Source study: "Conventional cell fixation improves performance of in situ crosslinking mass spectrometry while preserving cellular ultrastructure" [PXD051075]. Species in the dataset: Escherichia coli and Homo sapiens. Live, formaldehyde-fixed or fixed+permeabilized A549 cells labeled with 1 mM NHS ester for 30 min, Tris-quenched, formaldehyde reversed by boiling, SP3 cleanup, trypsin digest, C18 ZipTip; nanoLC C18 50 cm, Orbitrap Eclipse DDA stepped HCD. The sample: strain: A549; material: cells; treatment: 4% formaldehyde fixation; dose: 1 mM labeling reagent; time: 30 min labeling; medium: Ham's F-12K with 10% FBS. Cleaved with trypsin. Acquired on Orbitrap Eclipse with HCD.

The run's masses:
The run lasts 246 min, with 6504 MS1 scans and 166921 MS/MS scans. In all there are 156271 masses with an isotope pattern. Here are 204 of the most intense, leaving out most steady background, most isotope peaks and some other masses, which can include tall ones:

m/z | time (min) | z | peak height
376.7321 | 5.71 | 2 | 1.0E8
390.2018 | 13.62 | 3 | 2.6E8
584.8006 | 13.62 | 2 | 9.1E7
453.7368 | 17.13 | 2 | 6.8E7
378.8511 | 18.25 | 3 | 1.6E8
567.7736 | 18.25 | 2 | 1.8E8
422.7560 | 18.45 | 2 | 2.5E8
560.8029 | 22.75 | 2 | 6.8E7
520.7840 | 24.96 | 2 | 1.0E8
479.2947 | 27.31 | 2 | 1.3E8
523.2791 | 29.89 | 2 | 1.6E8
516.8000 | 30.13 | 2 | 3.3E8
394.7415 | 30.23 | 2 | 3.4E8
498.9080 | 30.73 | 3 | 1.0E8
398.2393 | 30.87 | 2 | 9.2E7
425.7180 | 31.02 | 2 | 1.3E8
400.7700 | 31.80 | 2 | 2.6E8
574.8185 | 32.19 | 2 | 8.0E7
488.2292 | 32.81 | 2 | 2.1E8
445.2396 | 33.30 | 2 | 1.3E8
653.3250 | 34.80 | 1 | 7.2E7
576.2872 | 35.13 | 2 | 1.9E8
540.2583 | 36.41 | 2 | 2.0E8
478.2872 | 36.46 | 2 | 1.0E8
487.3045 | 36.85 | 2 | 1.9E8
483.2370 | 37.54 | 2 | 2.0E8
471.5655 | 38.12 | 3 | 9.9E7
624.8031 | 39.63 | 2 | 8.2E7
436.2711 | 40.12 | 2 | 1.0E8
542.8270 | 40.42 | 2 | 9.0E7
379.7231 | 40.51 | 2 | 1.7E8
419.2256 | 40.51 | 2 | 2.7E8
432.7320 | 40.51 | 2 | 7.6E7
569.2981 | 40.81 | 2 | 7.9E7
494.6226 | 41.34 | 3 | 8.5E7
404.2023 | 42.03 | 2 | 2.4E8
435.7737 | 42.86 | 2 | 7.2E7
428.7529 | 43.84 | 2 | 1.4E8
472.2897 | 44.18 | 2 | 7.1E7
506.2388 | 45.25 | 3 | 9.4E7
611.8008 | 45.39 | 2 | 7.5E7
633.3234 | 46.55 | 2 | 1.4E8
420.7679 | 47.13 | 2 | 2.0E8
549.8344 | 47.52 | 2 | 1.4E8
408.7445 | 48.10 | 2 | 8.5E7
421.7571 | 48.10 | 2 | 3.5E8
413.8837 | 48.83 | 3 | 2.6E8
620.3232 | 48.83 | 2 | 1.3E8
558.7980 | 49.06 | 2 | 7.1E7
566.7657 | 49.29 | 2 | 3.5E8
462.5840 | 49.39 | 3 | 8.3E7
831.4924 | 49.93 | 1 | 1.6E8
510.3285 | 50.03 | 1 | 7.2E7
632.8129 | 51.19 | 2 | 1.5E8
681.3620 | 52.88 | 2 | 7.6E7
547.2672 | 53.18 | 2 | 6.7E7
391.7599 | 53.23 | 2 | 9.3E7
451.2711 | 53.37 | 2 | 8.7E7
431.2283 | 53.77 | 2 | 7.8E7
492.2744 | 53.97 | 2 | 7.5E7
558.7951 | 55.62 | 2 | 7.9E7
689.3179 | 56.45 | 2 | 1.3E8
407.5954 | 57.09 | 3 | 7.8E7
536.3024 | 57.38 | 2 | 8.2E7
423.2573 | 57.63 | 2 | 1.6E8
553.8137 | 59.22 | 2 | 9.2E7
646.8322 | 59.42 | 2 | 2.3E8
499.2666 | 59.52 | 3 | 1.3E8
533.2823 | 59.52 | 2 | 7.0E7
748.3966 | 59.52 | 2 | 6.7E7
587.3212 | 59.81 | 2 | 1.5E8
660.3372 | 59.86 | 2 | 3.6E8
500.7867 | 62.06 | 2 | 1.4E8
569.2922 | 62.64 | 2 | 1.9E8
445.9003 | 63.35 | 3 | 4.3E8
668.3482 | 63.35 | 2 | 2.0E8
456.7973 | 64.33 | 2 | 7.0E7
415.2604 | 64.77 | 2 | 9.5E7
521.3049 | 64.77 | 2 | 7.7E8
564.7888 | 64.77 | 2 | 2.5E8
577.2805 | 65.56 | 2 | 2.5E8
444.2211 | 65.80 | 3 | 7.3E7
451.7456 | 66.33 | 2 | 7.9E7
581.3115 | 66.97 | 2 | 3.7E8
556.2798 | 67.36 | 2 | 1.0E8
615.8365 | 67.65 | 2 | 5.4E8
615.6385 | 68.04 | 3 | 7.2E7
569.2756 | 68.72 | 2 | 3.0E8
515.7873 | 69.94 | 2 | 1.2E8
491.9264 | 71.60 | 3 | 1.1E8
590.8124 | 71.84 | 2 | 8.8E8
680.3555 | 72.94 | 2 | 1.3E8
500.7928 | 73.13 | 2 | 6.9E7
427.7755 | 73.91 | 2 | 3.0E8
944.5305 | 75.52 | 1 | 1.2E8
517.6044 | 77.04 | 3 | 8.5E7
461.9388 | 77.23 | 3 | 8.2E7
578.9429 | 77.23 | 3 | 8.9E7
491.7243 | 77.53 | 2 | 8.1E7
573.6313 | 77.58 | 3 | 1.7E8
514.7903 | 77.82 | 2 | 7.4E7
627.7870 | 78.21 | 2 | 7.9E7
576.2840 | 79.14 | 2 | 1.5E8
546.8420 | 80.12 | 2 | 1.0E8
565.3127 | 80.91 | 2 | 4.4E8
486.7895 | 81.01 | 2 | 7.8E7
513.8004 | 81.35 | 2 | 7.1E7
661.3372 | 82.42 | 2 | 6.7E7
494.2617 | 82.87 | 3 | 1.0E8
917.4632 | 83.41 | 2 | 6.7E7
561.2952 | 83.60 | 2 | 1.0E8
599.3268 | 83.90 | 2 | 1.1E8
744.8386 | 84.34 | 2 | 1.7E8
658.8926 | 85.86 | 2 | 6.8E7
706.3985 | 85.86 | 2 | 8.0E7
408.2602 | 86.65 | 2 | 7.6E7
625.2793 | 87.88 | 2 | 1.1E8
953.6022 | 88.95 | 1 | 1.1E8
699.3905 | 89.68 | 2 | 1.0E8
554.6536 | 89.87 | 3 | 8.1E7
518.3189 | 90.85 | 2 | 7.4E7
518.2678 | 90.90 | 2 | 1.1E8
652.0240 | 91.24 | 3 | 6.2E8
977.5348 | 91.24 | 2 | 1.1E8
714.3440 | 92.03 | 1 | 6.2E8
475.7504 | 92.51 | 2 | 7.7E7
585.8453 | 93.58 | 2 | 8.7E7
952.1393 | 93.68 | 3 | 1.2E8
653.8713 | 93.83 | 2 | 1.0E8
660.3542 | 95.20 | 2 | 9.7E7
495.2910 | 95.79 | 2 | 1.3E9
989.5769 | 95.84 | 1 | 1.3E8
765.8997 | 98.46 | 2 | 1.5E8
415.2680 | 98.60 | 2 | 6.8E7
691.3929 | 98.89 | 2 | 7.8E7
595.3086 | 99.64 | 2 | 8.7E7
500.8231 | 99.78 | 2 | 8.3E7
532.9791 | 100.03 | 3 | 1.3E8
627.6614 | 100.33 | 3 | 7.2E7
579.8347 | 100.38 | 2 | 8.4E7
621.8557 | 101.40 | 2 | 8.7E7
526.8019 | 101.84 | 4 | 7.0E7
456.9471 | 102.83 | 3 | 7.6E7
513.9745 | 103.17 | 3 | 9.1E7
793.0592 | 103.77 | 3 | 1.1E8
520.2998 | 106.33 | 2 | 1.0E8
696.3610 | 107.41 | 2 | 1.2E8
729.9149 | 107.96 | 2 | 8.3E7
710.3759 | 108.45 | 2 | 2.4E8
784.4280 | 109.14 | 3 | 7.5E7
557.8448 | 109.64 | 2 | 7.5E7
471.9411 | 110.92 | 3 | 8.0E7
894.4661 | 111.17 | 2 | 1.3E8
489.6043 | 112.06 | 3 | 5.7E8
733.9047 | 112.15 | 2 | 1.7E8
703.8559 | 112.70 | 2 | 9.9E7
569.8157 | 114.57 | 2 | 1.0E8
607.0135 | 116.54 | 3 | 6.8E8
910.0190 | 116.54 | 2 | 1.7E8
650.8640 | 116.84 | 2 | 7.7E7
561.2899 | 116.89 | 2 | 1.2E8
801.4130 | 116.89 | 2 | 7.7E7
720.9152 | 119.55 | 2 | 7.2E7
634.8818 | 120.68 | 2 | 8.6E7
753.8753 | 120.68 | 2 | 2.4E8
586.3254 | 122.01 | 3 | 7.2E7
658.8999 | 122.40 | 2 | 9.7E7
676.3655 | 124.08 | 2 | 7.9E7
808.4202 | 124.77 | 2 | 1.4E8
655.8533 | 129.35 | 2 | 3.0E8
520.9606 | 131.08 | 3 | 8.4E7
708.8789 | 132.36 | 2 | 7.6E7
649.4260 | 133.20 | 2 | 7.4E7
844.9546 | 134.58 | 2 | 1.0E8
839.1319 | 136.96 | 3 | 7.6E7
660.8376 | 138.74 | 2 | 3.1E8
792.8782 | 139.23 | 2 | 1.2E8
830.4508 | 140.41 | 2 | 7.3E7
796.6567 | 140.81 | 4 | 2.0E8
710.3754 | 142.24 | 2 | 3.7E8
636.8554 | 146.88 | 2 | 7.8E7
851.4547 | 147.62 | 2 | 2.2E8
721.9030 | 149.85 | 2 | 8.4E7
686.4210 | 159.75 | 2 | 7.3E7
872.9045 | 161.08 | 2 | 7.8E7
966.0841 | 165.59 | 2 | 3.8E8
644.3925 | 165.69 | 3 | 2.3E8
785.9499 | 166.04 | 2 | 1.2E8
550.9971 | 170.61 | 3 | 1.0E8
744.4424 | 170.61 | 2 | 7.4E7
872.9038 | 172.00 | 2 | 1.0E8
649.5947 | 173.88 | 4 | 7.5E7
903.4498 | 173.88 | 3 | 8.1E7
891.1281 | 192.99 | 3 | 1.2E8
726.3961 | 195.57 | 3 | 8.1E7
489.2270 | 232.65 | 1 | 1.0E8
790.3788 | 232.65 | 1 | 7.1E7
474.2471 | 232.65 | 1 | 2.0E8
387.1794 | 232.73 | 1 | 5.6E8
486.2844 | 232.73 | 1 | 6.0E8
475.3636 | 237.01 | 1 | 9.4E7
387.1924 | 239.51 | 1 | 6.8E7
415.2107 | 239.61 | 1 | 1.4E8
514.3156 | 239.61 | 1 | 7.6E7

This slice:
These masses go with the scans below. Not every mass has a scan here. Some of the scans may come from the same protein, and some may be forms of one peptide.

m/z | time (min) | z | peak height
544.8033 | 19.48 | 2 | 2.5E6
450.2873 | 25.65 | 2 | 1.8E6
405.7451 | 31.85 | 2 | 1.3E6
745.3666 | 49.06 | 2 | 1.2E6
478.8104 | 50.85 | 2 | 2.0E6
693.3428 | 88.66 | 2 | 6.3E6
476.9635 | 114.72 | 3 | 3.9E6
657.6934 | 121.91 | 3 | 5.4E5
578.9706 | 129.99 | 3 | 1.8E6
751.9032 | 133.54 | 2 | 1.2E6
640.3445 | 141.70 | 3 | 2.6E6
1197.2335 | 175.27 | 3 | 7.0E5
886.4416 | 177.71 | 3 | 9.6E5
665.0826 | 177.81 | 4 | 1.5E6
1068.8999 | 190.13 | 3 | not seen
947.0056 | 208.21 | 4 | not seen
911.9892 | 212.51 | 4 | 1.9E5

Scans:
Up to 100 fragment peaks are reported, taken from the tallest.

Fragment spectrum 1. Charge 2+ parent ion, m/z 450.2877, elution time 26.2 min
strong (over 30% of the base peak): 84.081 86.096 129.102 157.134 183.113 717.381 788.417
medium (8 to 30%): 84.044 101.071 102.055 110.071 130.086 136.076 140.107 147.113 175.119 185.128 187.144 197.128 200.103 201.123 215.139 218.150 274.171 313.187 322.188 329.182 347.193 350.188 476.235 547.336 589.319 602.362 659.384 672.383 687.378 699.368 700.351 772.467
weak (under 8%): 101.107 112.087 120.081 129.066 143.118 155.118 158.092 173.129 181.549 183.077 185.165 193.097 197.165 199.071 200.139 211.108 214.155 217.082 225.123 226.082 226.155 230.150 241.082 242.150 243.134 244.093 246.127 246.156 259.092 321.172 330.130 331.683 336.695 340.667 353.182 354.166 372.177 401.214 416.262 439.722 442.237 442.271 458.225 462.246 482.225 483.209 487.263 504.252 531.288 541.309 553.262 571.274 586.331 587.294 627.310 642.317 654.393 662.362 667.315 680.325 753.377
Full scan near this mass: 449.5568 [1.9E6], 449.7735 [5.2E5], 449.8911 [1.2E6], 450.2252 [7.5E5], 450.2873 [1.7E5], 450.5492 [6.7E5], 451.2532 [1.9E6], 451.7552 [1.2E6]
Fragment ions: none made
Suggested sequence: no confident match

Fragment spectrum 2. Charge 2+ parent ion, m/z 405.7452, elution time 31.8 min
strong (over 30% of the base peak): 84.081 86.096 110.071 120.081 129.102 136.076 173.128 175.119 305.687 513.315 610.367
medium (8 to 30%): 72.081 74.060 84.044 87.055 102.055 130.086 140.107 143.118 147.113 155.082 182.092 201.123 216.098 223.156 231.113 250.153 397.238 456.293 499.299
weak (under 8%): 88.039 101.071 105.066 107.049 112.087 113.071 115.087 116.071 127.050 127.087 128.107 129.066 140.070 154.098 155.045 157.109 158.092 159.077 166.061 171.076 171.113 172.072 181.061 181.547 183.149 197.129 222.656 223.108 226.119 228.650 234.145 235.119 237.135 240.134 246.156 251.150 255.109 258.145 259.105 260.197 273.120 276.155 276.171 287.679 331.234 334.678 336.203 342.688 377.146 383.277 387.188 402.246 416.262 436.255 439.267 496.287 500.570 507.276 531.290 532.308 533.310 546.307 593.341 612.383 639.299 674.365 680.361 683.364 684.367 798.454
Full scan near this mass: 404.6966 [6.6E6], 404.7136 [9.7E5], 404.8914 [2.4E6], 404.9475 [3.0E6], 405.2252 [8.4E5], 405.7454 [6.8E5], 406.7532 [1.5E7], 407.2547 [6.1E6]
Fragment ions: 175.119 -> y(1), 456.293 -> y(3), 513.315 -> y(4), 610.367 -> y(5), 305.687 -> y(5)++, 201.123 -> b(2), 157.109 -> y(1)-H2O, 158.092 -> y(1)-NH3, 439.267 -> y(3)-NH3, 496.287 -> y(4)-NH3, 593.341 -> y(5)-NH3, 173.128 -> a(2), 436.255 -> int. PGPK[+56.0262], 86.096 -> L/I immonium, 112.087 -> R-NH3 immonium
Suggested sequence: SLPGPK[+56.0262]R
Confidence in the match: strong
Protein: ATP-dependent RNA helicase DHX15 (DHX15, O43143)

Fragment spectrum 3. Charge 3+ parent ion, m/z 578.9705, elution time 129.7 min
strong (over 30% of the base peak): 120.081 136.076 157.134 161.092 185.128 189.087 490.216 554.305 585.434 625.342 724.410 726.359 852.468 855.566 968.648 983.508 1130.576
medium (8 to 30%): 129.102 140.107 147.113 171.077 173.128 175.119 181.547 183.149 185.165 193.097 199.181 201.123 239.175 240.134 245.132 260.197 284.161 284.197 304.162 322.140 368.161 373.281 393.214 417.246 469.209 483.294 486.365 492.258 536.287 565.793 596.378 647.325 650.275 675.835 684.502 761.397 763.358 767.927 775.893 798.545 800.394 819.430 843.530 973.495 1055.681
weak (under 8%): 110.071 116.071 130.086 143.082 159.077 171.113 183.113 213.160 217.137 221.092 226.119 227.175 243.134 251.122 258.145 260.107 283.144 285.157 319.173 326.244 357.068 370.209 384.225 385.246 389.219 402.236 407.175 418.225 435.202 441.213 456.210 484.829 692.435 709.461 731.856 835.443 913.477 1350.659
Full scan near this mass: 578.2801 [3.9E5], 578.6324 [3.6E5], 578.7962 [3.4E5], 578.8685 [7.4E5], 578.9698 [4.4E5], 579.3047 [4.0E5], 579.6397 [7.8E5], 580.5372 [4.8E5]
Fragment ions: 175.119 -> y(1), 304.162 -> y(2), 417.246 -> y(3), 554.305 -> y(4), 625.342 -> y(5), 724.410 -> y(6), 852.468 -> y(7), 983.508 -> y(8), 492.258 -> y(8)++, 1130.576 -> y(9), 565.793 -> y(9)++, 647.325 -> y(10)++, 1350.659 -> y(11), 675.835 -> y(11)++, 726.359 -> y(12)++, 775.893 -> y(13)++, 185.128 -> b(2), 284.197 -> b(3), 385.246 -> b(4), 835.443 -> y(7)-NH3, 418.225 -> y(7)-NH3++, 157.134 -> a(2), 159.077 -> int. TG, 171.113 -> int. VA, 173.128 -> int. VT-CO, 183.113 -> int. VT-H2O, 185.165 -> int. LV-CO, 193.097 -> int. GY-CO, 201.123 -> int. VT, 213.160 -> int. LV, 221.092 -> int. GY, 240.134 -> int. VTG-H2O, 243.134 -> int. LE, 258.145 -> int. VTG, 260.107 -> int. MQ, 322.140 -> int. TGY, 368.161 -> int. GYF, 407.175 -> int. FMQ, 469.209 -> int. TGYF, 110.071 -> H immonium, 120.081 -> F immonium, 136.076 -> Y immonium
Suggested sequence: ALVTGYFMQVAHLER
Confidence in the match: very strong
Protein: ATP-dependent RNA helicase DHX15 (DHX15, O43143)
Probable co-eluting peptide: TSLGNVVLLLK, 2+, precursor 578.87. Ions: 147.113 -> y(1), 189.087 -> b(2), 260.197 -> y(2), 373.281 -> y(3), 486.365 -> y(4), 585.434 -> y(5), 684.502 -> y(6), 798.545 -> y(7), 855.566 -> y(8), 968.648 -> y(9), 1055.681 -> y(10)

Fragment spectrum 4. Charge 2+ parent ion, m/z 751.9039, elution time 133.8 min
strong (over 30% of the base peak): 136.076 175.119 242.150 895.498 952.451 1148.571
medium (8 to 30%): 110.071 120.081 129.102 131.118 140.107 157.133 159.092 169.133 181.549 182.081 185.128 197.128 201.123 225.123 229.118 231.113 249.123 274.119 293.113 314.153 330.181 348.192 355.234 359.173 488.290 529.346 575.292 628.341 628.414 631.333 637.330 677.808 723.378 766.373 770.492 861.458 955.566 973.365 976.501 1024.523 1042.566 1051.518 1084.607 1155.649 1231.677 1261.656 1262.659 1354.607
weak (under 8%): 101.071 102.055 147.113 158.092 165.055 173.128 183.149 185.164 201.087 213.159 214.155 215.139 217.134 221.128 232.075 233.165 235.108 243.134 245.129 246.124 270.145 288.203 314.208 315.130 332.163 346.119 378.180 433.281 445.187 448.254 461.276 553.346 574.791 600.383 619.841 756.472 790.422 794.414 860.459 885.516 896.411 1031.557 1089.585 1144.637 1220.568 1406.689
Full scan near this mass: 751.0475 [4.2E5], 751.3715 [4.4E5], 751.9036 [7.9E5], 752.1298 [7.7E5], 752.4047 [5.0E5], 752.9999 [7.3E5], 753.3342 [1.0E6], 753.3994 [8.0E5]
Fragment ions: 175.119 -> y(1), 637.330 -> y(4), 766.373 -> y(5), 952.451 -> y(6), 1051.518 -> y(7), 1148.571 -> y(8), 574.791 -> y(8)++, 1261.656 -> y(9), 631.333 -> y(9)++, 242.150 -> b(2), 355.234 -> b(3), 158.092 -> y(1)-NH3, 225.123 -> b(2)-NH3, 214.155 -> a(2), 101.071 -> Q immonium, 102.055 -> E immonium, 136.076 -> Y immonium, 159.092 -> W immonium, 575.292 -> y(8)++ isotope, 1262.659 -> y(9) isotope
Suggested sequence: LQLPVWEYK[+56.0262]DR
Confidence in the match: strong
Protein: ATP-dependent RNA helicase DHX15 (DHX15, O43143)

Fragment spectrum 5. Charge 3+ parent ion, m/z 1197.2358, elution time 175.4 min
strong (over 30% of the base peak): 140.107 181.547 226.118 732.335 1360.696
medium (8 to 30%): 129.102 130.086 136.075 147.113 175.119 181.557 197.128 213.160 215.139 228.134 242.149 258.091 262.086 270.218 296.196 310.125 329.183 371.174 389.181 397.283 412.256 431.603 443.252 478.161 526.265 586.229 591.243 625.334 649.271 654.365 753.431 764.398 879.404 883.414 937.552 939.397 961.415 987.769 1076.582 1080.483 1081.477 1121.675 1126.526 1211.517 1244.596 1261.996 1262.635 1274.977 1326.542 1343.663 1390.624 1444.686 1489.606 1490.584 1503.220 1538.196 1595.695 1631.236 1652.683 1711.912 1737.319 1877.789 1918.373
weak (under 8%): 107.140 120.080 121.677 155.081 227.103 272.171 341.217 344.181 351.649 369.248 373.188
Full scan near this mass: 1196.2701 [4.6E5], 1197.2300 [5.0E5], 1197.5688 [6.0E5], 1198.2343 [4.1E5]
Fragment ions: 147.113 -> y(1), 732.335 -> y(6), 879.404 -> y(7), 1080.483 -> y(9), 1211.517 -> y(10), 1326.542 -> y(11), 1489.606 -> y(12), 1652.683 -> y(13), 1877.789 -> y(15), 939.397 -> y(15)++, 262.086 -> b(2), 478.161 -> b(4), 591.243 -> b(5), 1244.596 -> b(10), 1343.663 -> b(11), 764.398 -> b(12)++, 1711.912 -> b(14), 129.102 -> y(1)-H2O, 130.086 -> y(1)-NH3, 329.183 -> y(3)-H2O, 369.248 -> int. K[+56.0262]IA, 373.188 -> int. FPQ, 389.181 -> int. PQY, 397.283 -> int. LVK[+56.0262], 526.265 -> int. PEWL, 586.229 -> int. PQC[+57.0215]EA, 625.334 -> int. PEWLV, 120.080 -> F immonium, 136.075 -> Y immonium, 1081.477 -> y(9) isotope
Suggested sequence: TC[+57.0215]TDIKPEWLVK[+56.0262]IAPQYYDMSNFPQC[+57.0215]EAK picked at isotope +1
Confidence in the match: strong
Protein: ATP-dependent RNA helicase DHX15 (DHX15, O43143)

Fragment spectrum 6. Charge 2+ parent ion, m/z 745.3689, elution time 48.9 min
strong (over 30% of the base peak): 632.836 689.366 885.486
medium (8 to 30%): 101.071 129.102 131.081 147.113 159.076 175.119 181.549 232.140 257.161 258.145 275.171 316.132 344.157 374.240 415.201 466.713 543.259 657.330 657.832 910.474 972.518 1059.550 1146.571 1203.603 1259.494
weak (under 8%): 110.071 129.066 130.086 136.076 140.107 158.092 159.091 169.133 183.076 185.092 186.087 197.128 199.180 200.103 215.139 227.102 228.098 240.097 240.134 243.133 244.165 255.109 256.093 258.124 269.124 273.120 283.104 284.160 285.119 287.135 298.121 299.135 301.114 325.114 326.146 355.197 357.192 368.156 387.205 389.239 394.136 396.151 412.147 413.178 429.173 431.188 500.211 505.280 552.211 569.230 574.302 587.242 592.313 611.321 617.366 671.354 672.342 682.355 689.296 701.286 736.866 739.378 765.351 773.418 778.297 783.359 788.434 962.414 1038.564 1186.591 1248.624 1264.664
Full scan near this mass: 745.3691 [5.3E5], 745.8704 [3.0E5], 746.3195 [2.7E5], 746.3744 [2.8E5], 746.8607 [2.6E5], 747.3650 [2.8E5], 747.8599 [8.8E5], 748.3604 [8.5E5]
Fragment ions: 147.113 -> y(1), 275.171 -> y(2), 374.240 -> y(3), 505.280 -> y(4), 592.313 -> y(5), 689.366 -> y(6), 788.434 -> y(7), 885.486 -> y(8), 972.518 -> y(9), 1059.550 -> y(10), 1203.603 -> y(12), 159.076 -> b(2), 287.135 -> b(3), 344.157 -> b(4), 431.188 -> b(5), 129.102 -> y(1)-H2O, 130.086 -> y(1)-NH3, 257.161 -> y(2)-H2O, 258.145 -> y(2)-NH3, 574.302 -> y(5)-H2O, 671.354 -> y(6)-H2O, 672.342 -> y(6)-NH3, 657.330 -> y(13)-H2O++, 269.124 -> b(3)-H2O, 326.146 -> b(4)-H2O, 413.178 -> b(5)-H2O, 500.211 -> b(6)-H2O, 587.242 -> b(7)-H2O, 783.359 -> b(9)-H2O, 131.081 -> a(2), 158.092 -> int. QG-CO, 169.133 -> int. PV-CO, 185.092 -> int. SP, 186.087 -> int. QG, 197.128 -> int. PV, 200.103 -> int. AQ, 255.109 -> int. QGS-H2O, 273.120 -> int. QGS, 284.160 -> int. SPV, 298.121 -> int. PSM-H2O, 316.132 -> int. PSM, 415.201 -> int. VPSM, 543.259 -> int. PSMVQ, 611.321 -> int. PVPSMV, 101.071 -> Q immonium, 657.832 -> y(13)-H2O++ isotope
Suggested sequence: SAQGSSSPVPSMVQK
Confidence in the match: very strong
Protein: Nuclear pore complex protein Nup214 (NUP214, P35658)

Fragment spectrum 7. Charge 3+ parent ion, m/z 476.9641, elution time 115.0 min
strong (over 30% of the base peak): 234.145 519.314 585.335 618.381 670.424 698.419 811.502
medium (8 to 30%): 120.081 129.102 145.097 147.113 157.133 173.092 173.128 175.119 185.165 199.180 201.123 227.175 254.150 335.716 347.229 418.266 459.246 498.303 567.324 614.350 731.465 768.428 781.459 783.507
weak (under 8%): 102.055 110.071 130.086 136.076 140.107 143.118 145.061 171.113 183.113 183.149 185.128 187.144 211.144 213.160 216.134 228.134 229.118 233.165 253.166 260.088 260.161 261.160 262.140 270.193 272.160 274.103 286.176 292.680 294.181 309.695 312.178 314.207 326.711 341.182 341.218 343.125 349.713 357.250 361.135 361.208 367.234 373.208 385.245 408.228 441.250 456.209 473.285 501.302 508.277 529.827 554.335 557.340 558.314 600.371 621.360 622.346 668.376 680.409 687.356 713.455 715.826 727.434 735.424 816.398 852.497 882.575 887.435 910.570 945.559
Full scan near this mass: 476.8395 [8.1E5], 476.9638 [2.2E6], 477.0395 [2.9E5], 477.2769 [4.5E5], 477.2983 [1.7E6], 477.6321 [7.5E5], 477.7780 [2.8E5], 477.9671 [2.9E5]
Fragment ions: 147.113 -> y(1), 234.145 -> y(2), 347.229 -> y(3), 418.266 -> y(4), 519.314 -> y(5), 260.161 -> y(5)++, 618.381 -> y(6), 309.695 -> y(6)++, 731.465 -> y(7), 270.193 -> b(2), 498.303 -> b(4), 585.335 -> b(5), 698.419 -> b(6), 349.713 -> b(6)++, 811.502 -> b(7), 910.570 -> b(8), 129.102 -> y(1)-H2O, 130.086 -> y(1)-NH3, 216.134 -> y(2)-H2O, 201.123 -> y(4)-NH3++, 501.302 -> y(5)-H2O, 600.371 -> y(6)-H2O, 713.455 -> y(7)-H2O, 253.166 -> b(2)-NH3, 567.324 -> b(5)-H2O, 680.409 -> b(6)-H2O, 557.340 -> a(5), 670.424 -> a(6), 783.507 -> a(7), 882.575 -> a(8), 145.097 -> int. TA-CO, 157.133 -> int. AI-CO, 173.092 -> int. TA, 185.128 -> int. AI, 185.165 -> int. LV-CO, 199.180 -> int. LL-CO, 213.160 -> int. LV, 227.175 -> int. LL, 229.118 -> int. VE, 254.150 -> int. VTA-H2O, 272.160 -> int. VTA, 286.176 -> int. TAI, 314.207 -> int. SLL, 373.208 -> int. TAIS, 385.245 -> int. LVTA, 102.055 -> E immonium
Suggested sequence: IRVESLLVTAISK
Confidence in the match: very strong
Protein: ATP-dependent RNA helicase DHX15 (DHX15, O43143)

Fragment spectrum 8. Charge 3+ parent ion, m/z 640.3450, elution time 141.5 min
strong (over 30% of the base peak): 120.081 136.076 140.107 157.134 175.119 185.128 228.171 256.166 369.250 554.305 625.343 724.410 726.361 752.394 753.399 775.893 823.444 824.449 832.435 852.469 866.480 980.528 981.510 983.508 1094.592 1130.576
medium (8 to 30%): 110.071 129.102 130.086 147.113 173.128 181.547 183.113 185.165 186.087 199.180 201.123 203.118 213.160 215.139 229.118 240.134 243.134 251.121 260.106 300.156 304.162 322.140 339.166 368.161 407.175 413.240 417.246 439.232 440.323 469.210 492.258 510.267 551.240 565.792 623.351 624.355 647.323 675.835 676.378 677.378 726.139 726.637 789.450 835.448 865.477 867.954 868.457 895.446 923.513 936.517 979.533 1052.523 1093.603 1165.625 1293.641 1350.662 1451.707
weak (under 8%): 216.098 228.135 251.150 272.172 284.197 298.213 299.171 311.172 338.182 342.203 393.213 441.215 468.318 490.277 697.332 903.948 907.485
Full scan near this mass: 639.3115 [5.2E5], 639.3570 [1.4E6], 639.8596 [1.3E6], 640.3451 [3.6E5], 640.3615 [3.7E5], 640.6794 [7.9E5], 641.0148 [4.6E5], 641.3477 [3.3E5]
Compared with scan 3, the neutral mass is about 184.12 Da heavier. Recurring here: scan 3's y(8)++, y(9), y(9)++, y(10)++, y(11), y(11)++, y(12)++ and y(13)++. Shifted by that mass: that scan's b(2) to 369.250 (b(3) here), b(3) to 468.318 (b(4) here).
Fragment ions: 175.119 -> y(1), 304.162 -> y(2), 417.246 -> y(3), 554.305 -> y(4), 625.343 -> y(5), 724.410 -> y(6), 852.469 -> y(7), 983.508 -> y(8), 492.258 -> y(8)++, 1130.576 -> y(9), 565.792 -> y(9)++, 1293.641 -> y(10), 647.323 -> y(10)++, 1350.662 -> y(11), 675.835 -> y(11)++, 1451.707 -> y(12), 726.361 -> y(12)++, 775.893 -> y(13)++, 832.435 -> y(14)++, 867.954 -> y(15)++, 256.166 -> b(2), 369.250 -> b(3), 185.128 -> b(3)++, 468.318 -> b(4), 789.450 -> b(7), 936.517 -> b(8), 835.448 -> y(7)-NH3, 157.134 -> a(1), 228.171 -> a(2), 440.323 -> a(4), 173.128 -> int. VT-CO, 183.113 -> int. VT-H2O, 185.165 -> int. LV-CO, 201.123 -> int. VT, 213.160 -> int. LV, 215.139 -> int. LE-CO, 228.135 -> int. QV, 243.134 -> int. LE, 251.150 -> int. HL, 260.106 -> int. MQ, 284.197 -> int. ALV, 299.171 -> int. QVA, 322.140 -> int. TGY, 368.161 -> int. GYF, 407.175 -> int. FMQ, 469.210 -> int. TGYF, 110.071 -> H immonium, 120.081 -> F immonium, 136.076 -> Y immonium, 868.457 -> y(15)++ isotope
Suggested sequence: K[+56.0262]ALVTGYFMQVAHLER
Confidence in the match: moderate
Alternative assignments: [+56.0262]-KALVTGYFMQVAHLER (very weak)
Same sequence; the site is what is uncertain.
Protein: ATP-dependent RNA helicase DHX15 (DHX15, O43143)

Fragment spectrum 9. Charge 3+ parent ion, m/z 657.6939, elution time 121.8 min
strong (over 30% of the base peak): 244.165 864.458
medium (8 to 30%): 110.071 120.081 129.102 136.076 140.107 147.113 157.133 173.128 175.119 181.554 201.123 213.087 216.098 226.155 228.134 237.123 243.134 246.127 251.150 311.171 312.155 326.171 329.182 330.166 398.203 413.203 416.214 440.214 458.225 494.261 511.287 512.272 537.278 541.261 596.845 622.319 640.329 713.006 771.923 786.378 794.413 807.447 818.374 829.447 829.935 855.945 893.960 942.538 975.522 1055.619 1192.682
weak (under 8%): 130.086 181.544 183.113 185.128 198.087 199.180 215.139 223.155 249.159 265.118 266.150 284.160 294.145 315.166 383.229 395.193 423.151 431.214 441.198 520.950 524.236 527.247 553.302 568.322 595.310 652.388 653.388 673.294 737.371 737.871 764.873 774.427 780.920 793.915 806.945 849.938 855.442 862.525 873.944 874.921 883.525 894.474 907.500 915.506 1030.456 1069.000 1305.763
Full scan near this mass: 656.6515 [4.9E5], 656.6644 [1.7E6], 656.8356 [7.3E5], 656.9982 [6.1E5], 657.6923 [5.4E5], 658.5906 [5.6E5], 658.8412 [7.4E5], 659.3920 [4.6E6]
Fragment ions: 147.113 -> y(1), 244.165 -> y(2), 423.151 -> b(4), 673.294 -> b(6), 786.378 -> b(7), 806.945 -> b(13)++, 864.458 -> b(14)++, 129.102 -> y(1)-H2O, 130.086 -> y(1)-NH3, 226.155 -> y(2)-H2O, 855.945 -> b(14)-NH3++, 326.171 -> int. PLD, 110.071 -> H immonium, 136.076 -> Y immonium, 807.447 -> b(13)++ isotope
Suggested sequence: DSGYLHLLYK[+56.0262]RPLDPK
Confidence in the match: very weak
Protein: Nuclear pore complex protein Nup214 (NUP214, P35658), if the peptide is right

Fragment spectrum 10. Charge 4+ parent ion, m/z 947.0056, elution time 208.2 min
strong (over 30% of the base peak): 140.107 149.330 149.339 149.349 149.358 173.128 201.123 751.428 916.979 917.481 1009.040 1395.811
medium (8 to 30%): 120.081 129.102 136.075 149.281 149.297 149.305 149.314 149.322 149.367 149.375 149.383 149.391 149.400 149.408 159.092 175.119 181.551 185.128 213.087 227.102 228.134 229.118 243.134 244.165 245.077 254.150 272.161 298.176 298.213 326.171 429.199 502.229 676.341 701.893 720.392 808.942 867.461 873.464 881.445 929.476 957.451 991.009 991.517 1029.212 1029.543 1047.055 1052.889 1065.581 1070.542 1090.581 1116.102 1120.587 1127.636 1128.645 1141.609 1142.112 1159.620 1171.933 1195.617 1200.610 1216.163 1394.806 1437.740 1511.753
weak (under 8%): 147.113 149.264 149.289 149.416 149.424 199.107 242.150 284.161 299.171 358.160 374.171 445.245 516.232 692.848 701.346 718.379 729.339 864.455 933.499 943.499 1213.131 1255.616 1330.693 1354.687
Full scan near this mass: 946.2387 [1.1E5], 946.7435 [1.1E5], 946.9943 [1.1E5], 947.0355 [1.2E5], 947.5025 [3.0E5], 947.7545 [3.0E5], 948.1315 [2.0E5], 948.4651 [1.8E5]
Fragment ions: 175.119 -> y(1), 701.893 -> y(13)++, 751.428 -> y(14)++, 808.942 -> y(15)++, 873.464 -> y(16)++, 916.979 -> y(17)++, 1009.040 -> y(18)++, 1065.581 -> y(19)++, 1116.102 -> y(20)++, 1159.620 -> y(21)++, 1216.163 -> y(22)++, 229.118 -> b(2), 729.339 -> b(7), 957.451 -> b(9), 1070.542 -> b(10), 1255.616 -> b(12), 1354.687 -> b(13), 864.455 -> y(16)-H2O++, 201.123 -> a(2), 701.346 -> a(7), 254.150 -> int. LTG-H2O, 272.161 -> int. LTG, 299.171 -> int. IGQ, 516.232 -> int. K[+56.0262]SED, 136.075 -> Y immonium, 917.481 -> y(17)++ isotope
Suggested sequence: EVLTGNDEVIGQVLSTLK[+56.0262]SEDVPYTAALTAVRPSR
Confidence in the match: weak
Protein: V-type proton ATPase subunit S1 (ATP6AP1, Q15904), if the peptide is right

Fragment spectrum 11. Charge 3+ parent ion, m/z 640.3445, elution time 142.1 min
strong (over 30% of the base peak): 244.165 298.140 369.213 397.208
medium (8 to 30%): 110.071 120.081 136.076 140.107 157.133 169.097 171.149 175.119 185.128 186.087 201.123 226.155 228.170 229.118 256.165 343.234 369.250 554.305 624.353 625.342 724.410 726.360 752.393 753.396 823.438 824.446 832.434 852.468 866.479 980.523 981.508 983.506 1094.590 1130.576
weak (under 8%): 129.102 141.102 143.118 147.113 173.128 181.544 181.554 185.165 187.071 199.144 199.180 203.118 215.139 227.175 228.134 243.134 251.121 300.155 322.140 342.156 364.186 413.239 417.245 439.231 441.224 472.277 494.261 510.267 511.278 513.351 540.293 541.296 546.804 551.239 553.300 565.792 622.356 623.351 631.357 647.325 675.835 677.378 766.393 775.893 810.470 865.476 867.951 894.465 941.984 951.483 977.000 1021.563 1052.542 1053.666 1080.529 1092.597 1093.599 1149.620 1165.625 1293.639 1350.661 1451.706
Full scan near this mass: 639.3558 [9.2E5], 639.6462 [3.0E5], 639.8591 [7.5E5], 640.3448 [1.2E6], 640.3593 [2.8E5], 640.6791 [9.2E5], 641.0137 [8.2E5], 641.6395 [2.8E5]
Compared with scan 3, this peptide measures about 184.12 Da heavier. The peaks in common include scan 3's y(8), y(9), y(9)++, y(10)++, y(11), y(11)++, y(12)++ and y(13)++. Shifted by that mass: scan 3's b(2) to 369.250 (b(3) here).
Fragment ions: 175.119 -> y(1), 417.245 -> y(3), 554.305 -> y(4), 625.342 -> y(5), 724.410 -> y(6), 852.468 -> y(7), 983.506 -> y(8), 1130.576 -> y(9), 565.792 -> y(9)++, 1293.639 -> y(10), 647.325 -> y(10)++, 1350.661 -> y(11), 675.835 -> y(11)++, 1451.706 -> y(12), 726.360 -> y(12)++, 775.893 -> y(13)++, 832.434 -> y(14)++, 867.951 -> y(15)++, 256.165 -> b(2), 369.250 -> b(3), 185.128 -> b(3)++, 157.133 -> a(1), 228.170 -> a(2), 322.140 -> int. TGY, 110.071 -> H immonium, 120.081 -> F immonium, 136.076 -> Y immonium
Suggested sequence: K[+56.0262]ALVTGYFMQVAHLER
Confidence in the match: strong
Protein: ATP-dependent RNA helicase DHX15 (DHX15, O43143)

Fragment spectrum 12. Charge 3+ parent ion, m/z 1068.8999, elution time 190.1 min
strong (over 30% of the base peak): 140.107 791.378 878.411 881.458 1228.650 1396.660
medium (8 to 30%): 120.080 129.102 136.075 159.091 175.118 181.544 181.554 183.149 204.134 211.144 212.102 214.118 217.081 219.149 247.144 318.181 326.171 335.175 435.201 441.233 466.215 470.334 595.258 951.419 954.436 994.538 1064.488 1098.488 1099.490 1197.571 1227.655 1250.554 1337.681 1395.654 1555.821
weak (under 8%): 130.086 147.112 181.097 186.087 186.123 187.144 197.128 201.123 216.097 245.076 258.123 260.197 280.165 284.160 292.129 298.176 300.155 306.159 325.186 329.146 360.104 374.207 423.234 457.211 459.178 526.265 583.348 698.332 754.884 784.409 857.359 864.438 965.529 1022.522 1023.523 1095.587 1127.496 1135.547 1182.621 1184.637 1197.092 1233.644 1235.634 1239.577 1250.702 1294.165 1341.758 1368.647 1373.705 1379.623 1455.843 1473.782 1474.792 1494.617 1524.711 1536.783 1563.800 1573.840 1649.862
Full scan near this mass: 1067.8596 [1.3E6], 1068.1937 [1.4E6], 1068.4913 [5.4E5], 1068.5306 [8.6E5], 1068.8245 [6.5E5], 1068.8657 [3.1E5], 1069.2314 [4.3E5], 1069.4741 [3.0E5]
Fragment ions: 175.118 -> y(1), 784.409 -> y(6), 881.458 -> y(7), 441.233 -> y(7)++, 994.538 -> y(8), 1095.587 -> y(9), 1182.621 -> y(10), 1555.821 -> y(13), 459.178 -> b(4), 954.436 -> b(9), 1239.577 -> b(12), 1536.783 -> b(14), 1649.862 -> b(15), 864.438 -> y(7)-NH3, 201.123 -> a(2), 326.171 -> int. PEV, 374.207 -> int. PLY, 136.075 -> Y immonium
Suggested sequence: EVDDLGPEVGDIK[+56.0262]IIPLYSTLPPQQQQR
Confidence in the match: weak
Protein: ATP-dependent RNA helicase DHX15 (DHX15, O43143), if the peptide is right

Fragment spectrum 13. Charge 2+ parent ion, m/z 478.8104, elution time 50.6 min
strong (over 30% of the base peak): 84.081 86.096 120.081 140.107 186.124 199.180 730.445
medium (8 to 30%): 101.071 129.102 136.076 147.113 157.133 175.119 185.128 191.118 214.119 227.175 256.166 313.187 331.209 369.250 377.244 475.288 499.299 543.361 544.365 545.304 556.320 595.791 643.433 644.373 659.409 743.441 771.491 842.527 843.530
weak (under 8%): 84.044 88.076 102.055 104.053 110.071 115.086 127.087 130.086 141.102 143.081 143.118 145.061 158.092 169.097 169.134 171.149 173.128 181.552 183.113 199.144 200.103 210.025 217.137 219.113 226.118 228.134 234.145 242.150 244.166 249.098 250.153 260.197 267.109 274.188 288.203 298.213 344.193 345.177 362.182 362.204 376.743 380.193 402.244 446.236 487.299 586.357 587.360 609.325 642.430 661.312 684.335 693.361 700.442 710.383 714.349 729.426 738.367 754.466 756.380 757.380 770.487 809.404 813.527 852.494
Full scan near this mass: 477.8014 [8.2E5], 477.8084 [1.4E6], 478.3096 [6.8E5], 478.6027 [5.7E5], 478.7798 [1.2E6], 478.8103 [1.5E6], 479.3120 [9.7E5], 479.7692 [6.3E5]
Fragment ions: 147.113 -> y(1), 234.145 -> y(2), 362.204 -> y(3), 475.288 -> y(4), 659.409 -> y(5), 730.445 -> y(6), 843.530 -> y(7), 227.175 -> b(2), 298.213 -> b(3), 129.102 -> y(1)-H2O, 130.086 -> y(1)-NH3, 344.193 -> y(3)-H2O, 345.177 -> y(3)-NH3, 199.180 -> a(2), 369.250 -> int. IAK[+56.0262], 84.044 -> Q-NH3 immonium, 84.081 -> K-NH3 immonium, 86.096 -> L/I immonium, 101.071 -> Q immonium
Suggested sequence: IIAK[+56.0262]LQSK
Confidence in the match: strong
Protein: ATP-dependent RNA helicase DHX15 (DHX15, O43143)

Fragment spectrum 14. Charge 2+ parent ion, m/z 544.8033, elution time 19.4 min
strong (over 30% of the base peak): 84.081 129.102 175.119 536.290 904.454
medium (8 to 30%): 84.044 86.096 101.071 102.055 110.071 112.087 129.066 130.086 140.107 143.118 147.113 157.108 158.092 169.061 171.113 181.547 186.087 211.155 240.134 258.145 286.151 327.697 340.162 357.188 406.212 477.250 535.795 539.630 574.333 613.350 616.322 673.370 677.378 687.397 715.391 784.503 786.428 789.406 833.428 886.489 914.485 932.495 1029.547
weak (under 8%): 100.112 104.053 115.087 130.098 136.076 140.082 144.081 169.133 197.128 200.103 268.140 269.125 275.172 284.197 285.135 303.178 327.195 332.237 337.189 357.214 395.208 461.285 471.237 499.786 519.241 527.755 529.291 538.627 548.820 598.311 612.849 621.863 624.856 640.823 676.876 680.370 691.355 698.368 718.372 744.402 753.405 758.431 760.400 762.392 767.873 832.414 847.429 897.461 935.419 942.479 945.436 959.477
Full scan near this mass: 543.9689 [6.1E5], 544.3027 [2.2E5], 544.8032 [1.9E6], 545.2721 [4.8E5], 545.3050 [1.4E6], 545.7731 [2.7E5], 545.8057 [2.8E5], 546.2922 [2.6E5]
Fragment ions: 175.119 -> y(1), 303.178 -> y(2), 691.355 -> y(6), 762.392 -> y(7), 833.428 -> y(8), 932.495 -> y(9), 529.291 -> b(5), 616.322 -> b(6), 715.391 -> b(7), 786.428 -> b(8), 914.485 -> b(9), 157.108 -> y(1)-H2O, 158.092 -> y(1)-NH3, 286.151 -> y(2)-NH3, 357.188 -> y(3)-NH3, 598.311 -> b(6)-H2O, 698.368 -> b(7)-NH3, 897.461 -> b(9)-NH3, 687.397 -> a(7), 758.431 -> a(8), 886.489 -> a(9), 535.795 -> prec-H2O++, 536.290 -> prec-NH3++, 240.134 -> int. SVA-H2O, 258.145 -> int. SVA, 84.044 -> Q-NH3 immonium, 101.071 -> Q immonium, 104.053 -> M immonium, 112.087 -> R-NH3 immonium
Suggested sequence: RVAAMSVAQR
Confidence in the match: very strong
Protein: ATP-dependent RNA helicase DHX15 (DHX15, O43143)
Probable co-eluting peptide: GQGSSPVAMQK, 2+, precursor 545.27. Ions: 147.113 -> y(1), 186.087 -> b(2), 275.172 -> y(2), 406.212 -> y(3), 477.250 -> y(4), 673.370 -> y(6), 760.400 -> y(7), 847.429 -> y(8), 904.454 -> y(9)

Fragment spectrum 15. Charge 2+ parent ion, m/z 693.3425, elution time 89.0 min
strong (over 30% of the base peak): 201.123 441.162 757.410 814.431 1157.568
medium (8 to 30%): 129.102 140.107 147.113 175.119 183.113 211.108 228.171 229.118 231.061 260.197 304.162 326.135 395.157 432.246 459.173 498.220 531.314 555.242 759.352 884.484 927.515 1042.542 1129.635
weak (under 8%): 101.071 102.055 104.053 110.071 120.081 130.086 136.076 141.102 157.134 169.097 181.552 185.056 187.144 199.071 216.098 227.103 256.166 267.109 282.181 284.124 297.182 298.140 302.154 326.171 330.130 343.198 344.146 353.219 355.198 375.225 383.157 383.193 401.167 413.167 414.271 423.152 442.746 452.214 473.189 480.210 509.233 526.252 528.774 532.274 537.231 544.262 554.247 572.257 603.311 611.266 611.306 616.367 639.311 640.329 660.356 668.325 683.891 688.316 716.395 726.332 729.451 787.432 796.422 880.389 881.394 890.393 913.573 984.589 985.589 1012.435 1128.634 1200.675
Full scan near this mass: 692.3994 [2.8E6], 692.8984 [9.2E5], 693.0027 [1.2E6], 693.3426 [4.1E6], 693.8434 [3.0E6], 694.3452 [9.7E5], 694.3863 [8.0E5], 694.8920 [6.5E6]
Fragment ions: 147.113 -> y(1), 260.197 -> y(2), 375.225 -> y(3), 432.246 -> y(4), 531.314 -> y(5), 660.356 -> y(6), 757.410 -> y(7), 814.431 -> y(8), 927.515 -> y(9), 1042.542 -> y(10), 1157.568 -> y(11), 229.118 -> b(2), 344.146 -> b(3), 459.173 -> b(4), 572.257 -> b(5), 726.332 -> b(7), 129.102 -> y(1)-H2O, 130.086 -> y(1)-NH3, 796.422 -> y(8)-H2O, 211.108 -> b(2)-H2O, 326.135 -> b(3)-H2O, 441.162 -> b(4)-H2O, 554.247 -> b(5)-H2O, 611.266 -> b(6)-H2O, 102.055 -> a(1), 201.123 -> a(2), 544.262 -> a(5), 227.103 -> int. PE, 231.061 -> int. DD, 284.124 -> int. GPE, 326.171 -> int. PEV, 330.130 -> int. VDD, 383.193 -> int. DLGP, 401.167 -> int. DDLG, 498.220 -> int. PEVGD, 611.306 -> int. PEVGDI
Suggested sequence: EVDDLGPEVGDIK
Confidence in the match: very strong
Protein: ATP-dependent RNA helicase DHX15 (DHX15, O43143)

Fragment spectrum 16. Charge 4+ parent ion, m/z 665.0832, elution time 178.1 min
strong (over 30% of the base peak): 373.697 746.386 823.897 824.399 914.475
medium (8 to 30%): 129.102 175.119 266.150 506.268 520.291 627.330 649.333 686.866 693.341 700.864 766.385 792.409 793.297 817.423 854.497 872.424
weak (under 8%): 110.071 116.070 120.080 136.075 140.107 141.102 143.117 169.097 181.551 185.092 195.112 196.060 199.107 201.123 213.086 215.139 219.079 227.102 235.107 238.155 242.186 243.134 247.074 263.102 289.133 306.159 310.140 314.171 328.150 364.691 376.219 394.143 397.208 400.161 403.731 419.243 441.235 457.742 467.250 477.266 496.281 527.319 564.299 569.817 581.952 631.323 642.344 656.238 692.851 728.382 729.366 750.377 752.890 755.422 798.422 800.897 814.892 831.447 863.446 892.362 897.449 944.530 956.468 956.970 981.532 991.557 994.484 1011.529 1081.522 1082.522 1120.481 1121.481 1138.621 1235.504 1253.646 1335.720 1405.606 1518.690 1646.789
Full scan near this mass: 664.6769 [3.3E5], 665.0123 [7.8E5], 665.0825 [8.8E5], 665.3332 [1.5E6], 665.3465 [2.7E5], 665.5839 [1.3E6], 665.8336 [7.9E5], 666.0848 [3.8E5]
Fragment ions: 175.119 -> y(1), 306.159 -> y(2), 419.243 -> y(3), 520.291 -> y(4), 649.333 -> y(5), 746.386 -> y(6), 373.697 -> y(6)++, 817.423 -> y(7), 914.475 -> y(8), 457.742 -> y(8)++, 1011.529 -> y(9), 506.268 -> y(9)++, 242.186 -> b(2), 527.319 -> b(5), 642.344 -> b(6), 755.422 -> b(7), 854.497 -> b(8), 991.557 -> b(9), 496.281 -> b(9)++, 1138.621 -> b(10), 569.817 -> b(10)++, 1253.646 -> b(11), 627.330 -> b(11)++, 700.864 -> b(12)++, 766.385 -> b(13)++, 1646.789 -> b(14), 823.897 -> b(14)++, 872.424 -> b(15)++, 581.952 -> b(15)+++, 956.468 -> b(17)++, 289.133 -> y(2)-NH3, 631.323 -> y(5)-H2O, 728.382 -> y(6)-H2O, 729.366 -> y(6)-NH3, 364.691 -> y(6)-H2O++, 897.449 -> y(8)-NH3, 141.102 -> b(3)-H2O++, 814.892 -> b(14)-H2O++, 169.097 -> int. PA, 185.092 -> int. DP-CO, 195.112 -> int. PP, 199.107 -> int. PE-CO, 213.086 -> int. DP, 215.139 -> int. TL, 219.079 -> int. MD-CO, 227.102 -> int. PE, 235.107 -> int. FD-CO, 247.074 -> int. MD, 263.102 -> int. FD, 266.150 -> int. PPA, 310.140 -> int. DPP, 328.150 -> int. PET, 394.143 -> int. DFM, 400.161 -> int. HFD, 441.235 -> int. PETL, 110.071 -> H immonium, 120.080 -> F immonium, 824.399 -> b(14)++ isotope, 956.970 -> b(17)++ isotope
Suggested sequence: KLGIDDLVHFDFMDPPAPETLMR
Confidence in the match: very strong
Protein: ATP-dependent RNA helicase DHX15 (DHX15, O43143)
Probable co-eluting peptide: ELLELEALSMAVESTGTAK, 3+, precursor 664.68. Ions: 243.134 -> b(2), 376.219 -> y(4), 477.266 -> y(5), 564.299 -> y(6), 693.341 -> y(7), 792.409 -> y(8), 798.422 -> b(7), 863.446 -> y(9), 994.484 -> y(10), 1081.522 -> y(11)

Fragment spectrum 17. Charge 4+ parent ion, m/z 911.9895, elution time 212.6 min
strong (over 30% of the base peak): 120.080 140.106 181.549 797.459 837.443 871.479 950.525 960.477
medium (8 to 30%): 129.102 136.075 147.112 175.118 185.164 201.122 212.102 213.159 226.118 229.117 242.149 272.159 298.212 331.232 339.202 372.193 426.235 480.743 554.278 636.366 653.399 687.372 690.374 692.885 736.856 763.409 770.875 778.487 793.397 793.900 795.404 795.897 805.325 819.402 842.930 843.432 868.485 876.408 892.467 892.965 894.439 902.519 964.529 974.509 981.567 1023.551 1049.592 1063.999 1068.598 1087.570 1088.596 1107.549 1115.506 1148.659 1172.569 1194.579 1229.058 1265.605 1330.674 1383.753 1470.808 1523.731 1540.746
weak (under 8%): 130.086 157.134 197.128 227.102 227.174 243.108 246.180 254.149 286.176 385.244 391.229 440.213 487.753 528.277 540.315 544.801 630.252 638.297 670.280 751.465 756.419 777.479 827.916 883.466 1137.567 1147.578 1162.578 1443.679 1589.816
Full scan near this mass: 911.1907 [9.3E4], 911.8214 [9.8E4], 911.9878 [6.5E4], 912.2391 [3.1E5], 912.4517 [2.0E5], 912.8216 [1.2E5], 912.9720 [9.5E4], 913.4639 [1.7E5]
Fragment ions: 147.112 -> y(1), 331.232 -> y(3), 960.477 -> y(9), 480.743 -> y(9)++, 1107.549 -> y(10), 554.278 -> y(10)++, 1194.579 -> y(11), 1265.605 -> y(12), 1087.570 -> y(20)++, 883.466 -> y(32)++++, 298.212 -> b(3), 540.315 -> b(5), 653.399 -> b(6), 868.485 -> b(8), 981.567 -> b(9), 1068.598 -> b(10), 1383.753 -> b(12), 1470.808 -> b(13), 129.102 -> y(1)-H2O, 130.086 -> y(1)-NH3, 385.244 -> y(4)-NH3, 636.366 -> b(6)-NH3, 964.529 -> b(9)-NH3, 157.134 -> a(2), 339.202 -> int. PQL, 426.235 -> int. SPQL, 630.252 -> int. PEC[+57.0215]TAA, 120.080 -> F immonium
Suggested sequence: LALNQISQISMK[+56.0262]SPQLILVNMASFPEC[+57.0215]TAAAIK picked at isotope +1
Confidence in the match: weak
Protein: Ribosome-recycling factor, mitochondrial (MRRF, Q96E11), if the peptide is right

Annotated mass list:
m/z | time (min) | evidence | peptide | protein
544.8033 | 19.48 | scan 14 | RVAAMSVAQR | DHX15
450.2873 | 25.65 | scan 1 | unlabelled | -
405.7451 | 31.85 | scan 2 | SLPGPK[+56.0262]R | DHX15
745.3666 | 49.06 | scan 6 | SAQGSSSPVPSMVQK | NUP214
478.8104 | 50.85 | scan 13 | IIAK[+56.0262]LQSK | DHX15
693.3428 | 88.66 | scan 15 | EVDDLGPEVGDIK | DHX15
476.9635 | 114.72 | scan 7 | IRVESLLVTAISK | DHX15
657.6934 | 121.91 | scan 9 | DSGYLHLLYK[+56.0262]RPLDPK (only a guess) | NUP214, if the peptide is right
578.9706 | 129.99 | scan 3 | ALVTGYFMQVAHLER | DHX15
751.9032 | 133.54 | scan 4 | LQLPVWEYK[+56.0262]DR | DHX15
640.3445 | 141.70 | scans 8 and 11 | K[+56.0262]ALVTGYFMQVAHLER | DHX15
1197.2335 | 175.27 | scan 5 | TC[+57.0215]TDIKPEWLVK[+56.0262]IAPQYYDMSNFPQC[+57.0215]EAK picked at isotope +1 | DHX15
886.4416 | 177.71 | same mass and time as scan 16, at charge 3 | KLGIDDLVHFDFMDPPAPETLMR | DHX15
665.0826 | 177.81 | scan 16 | KLGIDDLVHFDFMDPPAPETLMR | DHX15
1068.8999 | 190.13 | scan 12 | EVDDLGPEVGDIK[+56.0262]IIPLYSTLPPQQQQR (only a guess) | DHX15, if the peptide is right
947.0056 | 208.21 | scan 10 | EVLTGNDEVIGQVLSTLK[+56.0262]SEDVPYTAALTAVRPSR (only a guess) | ATP6AP1, if the peptide is right
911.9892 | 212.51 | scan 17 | LALNQISQISMK[+56.0262]SPQLILVNMASFPEC[+57.0215]TAAAIK picked at isotope +1 (only a guess) | MRRF, if the peptide is right

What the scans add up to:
- Scans 2, 3, 4, 5, 7, 8, 11, 13, 14, 15 and 16: 10 peptides of ATP-dependent RNA helicase DHX15 (DHX15, O43143). These scans cover residues 135-145, 180-186, 195-204, 372-384, 451-463, 516-538, 691-706, 749-777 and 783-790 of its 795 residues. Scan 12 may belong here too.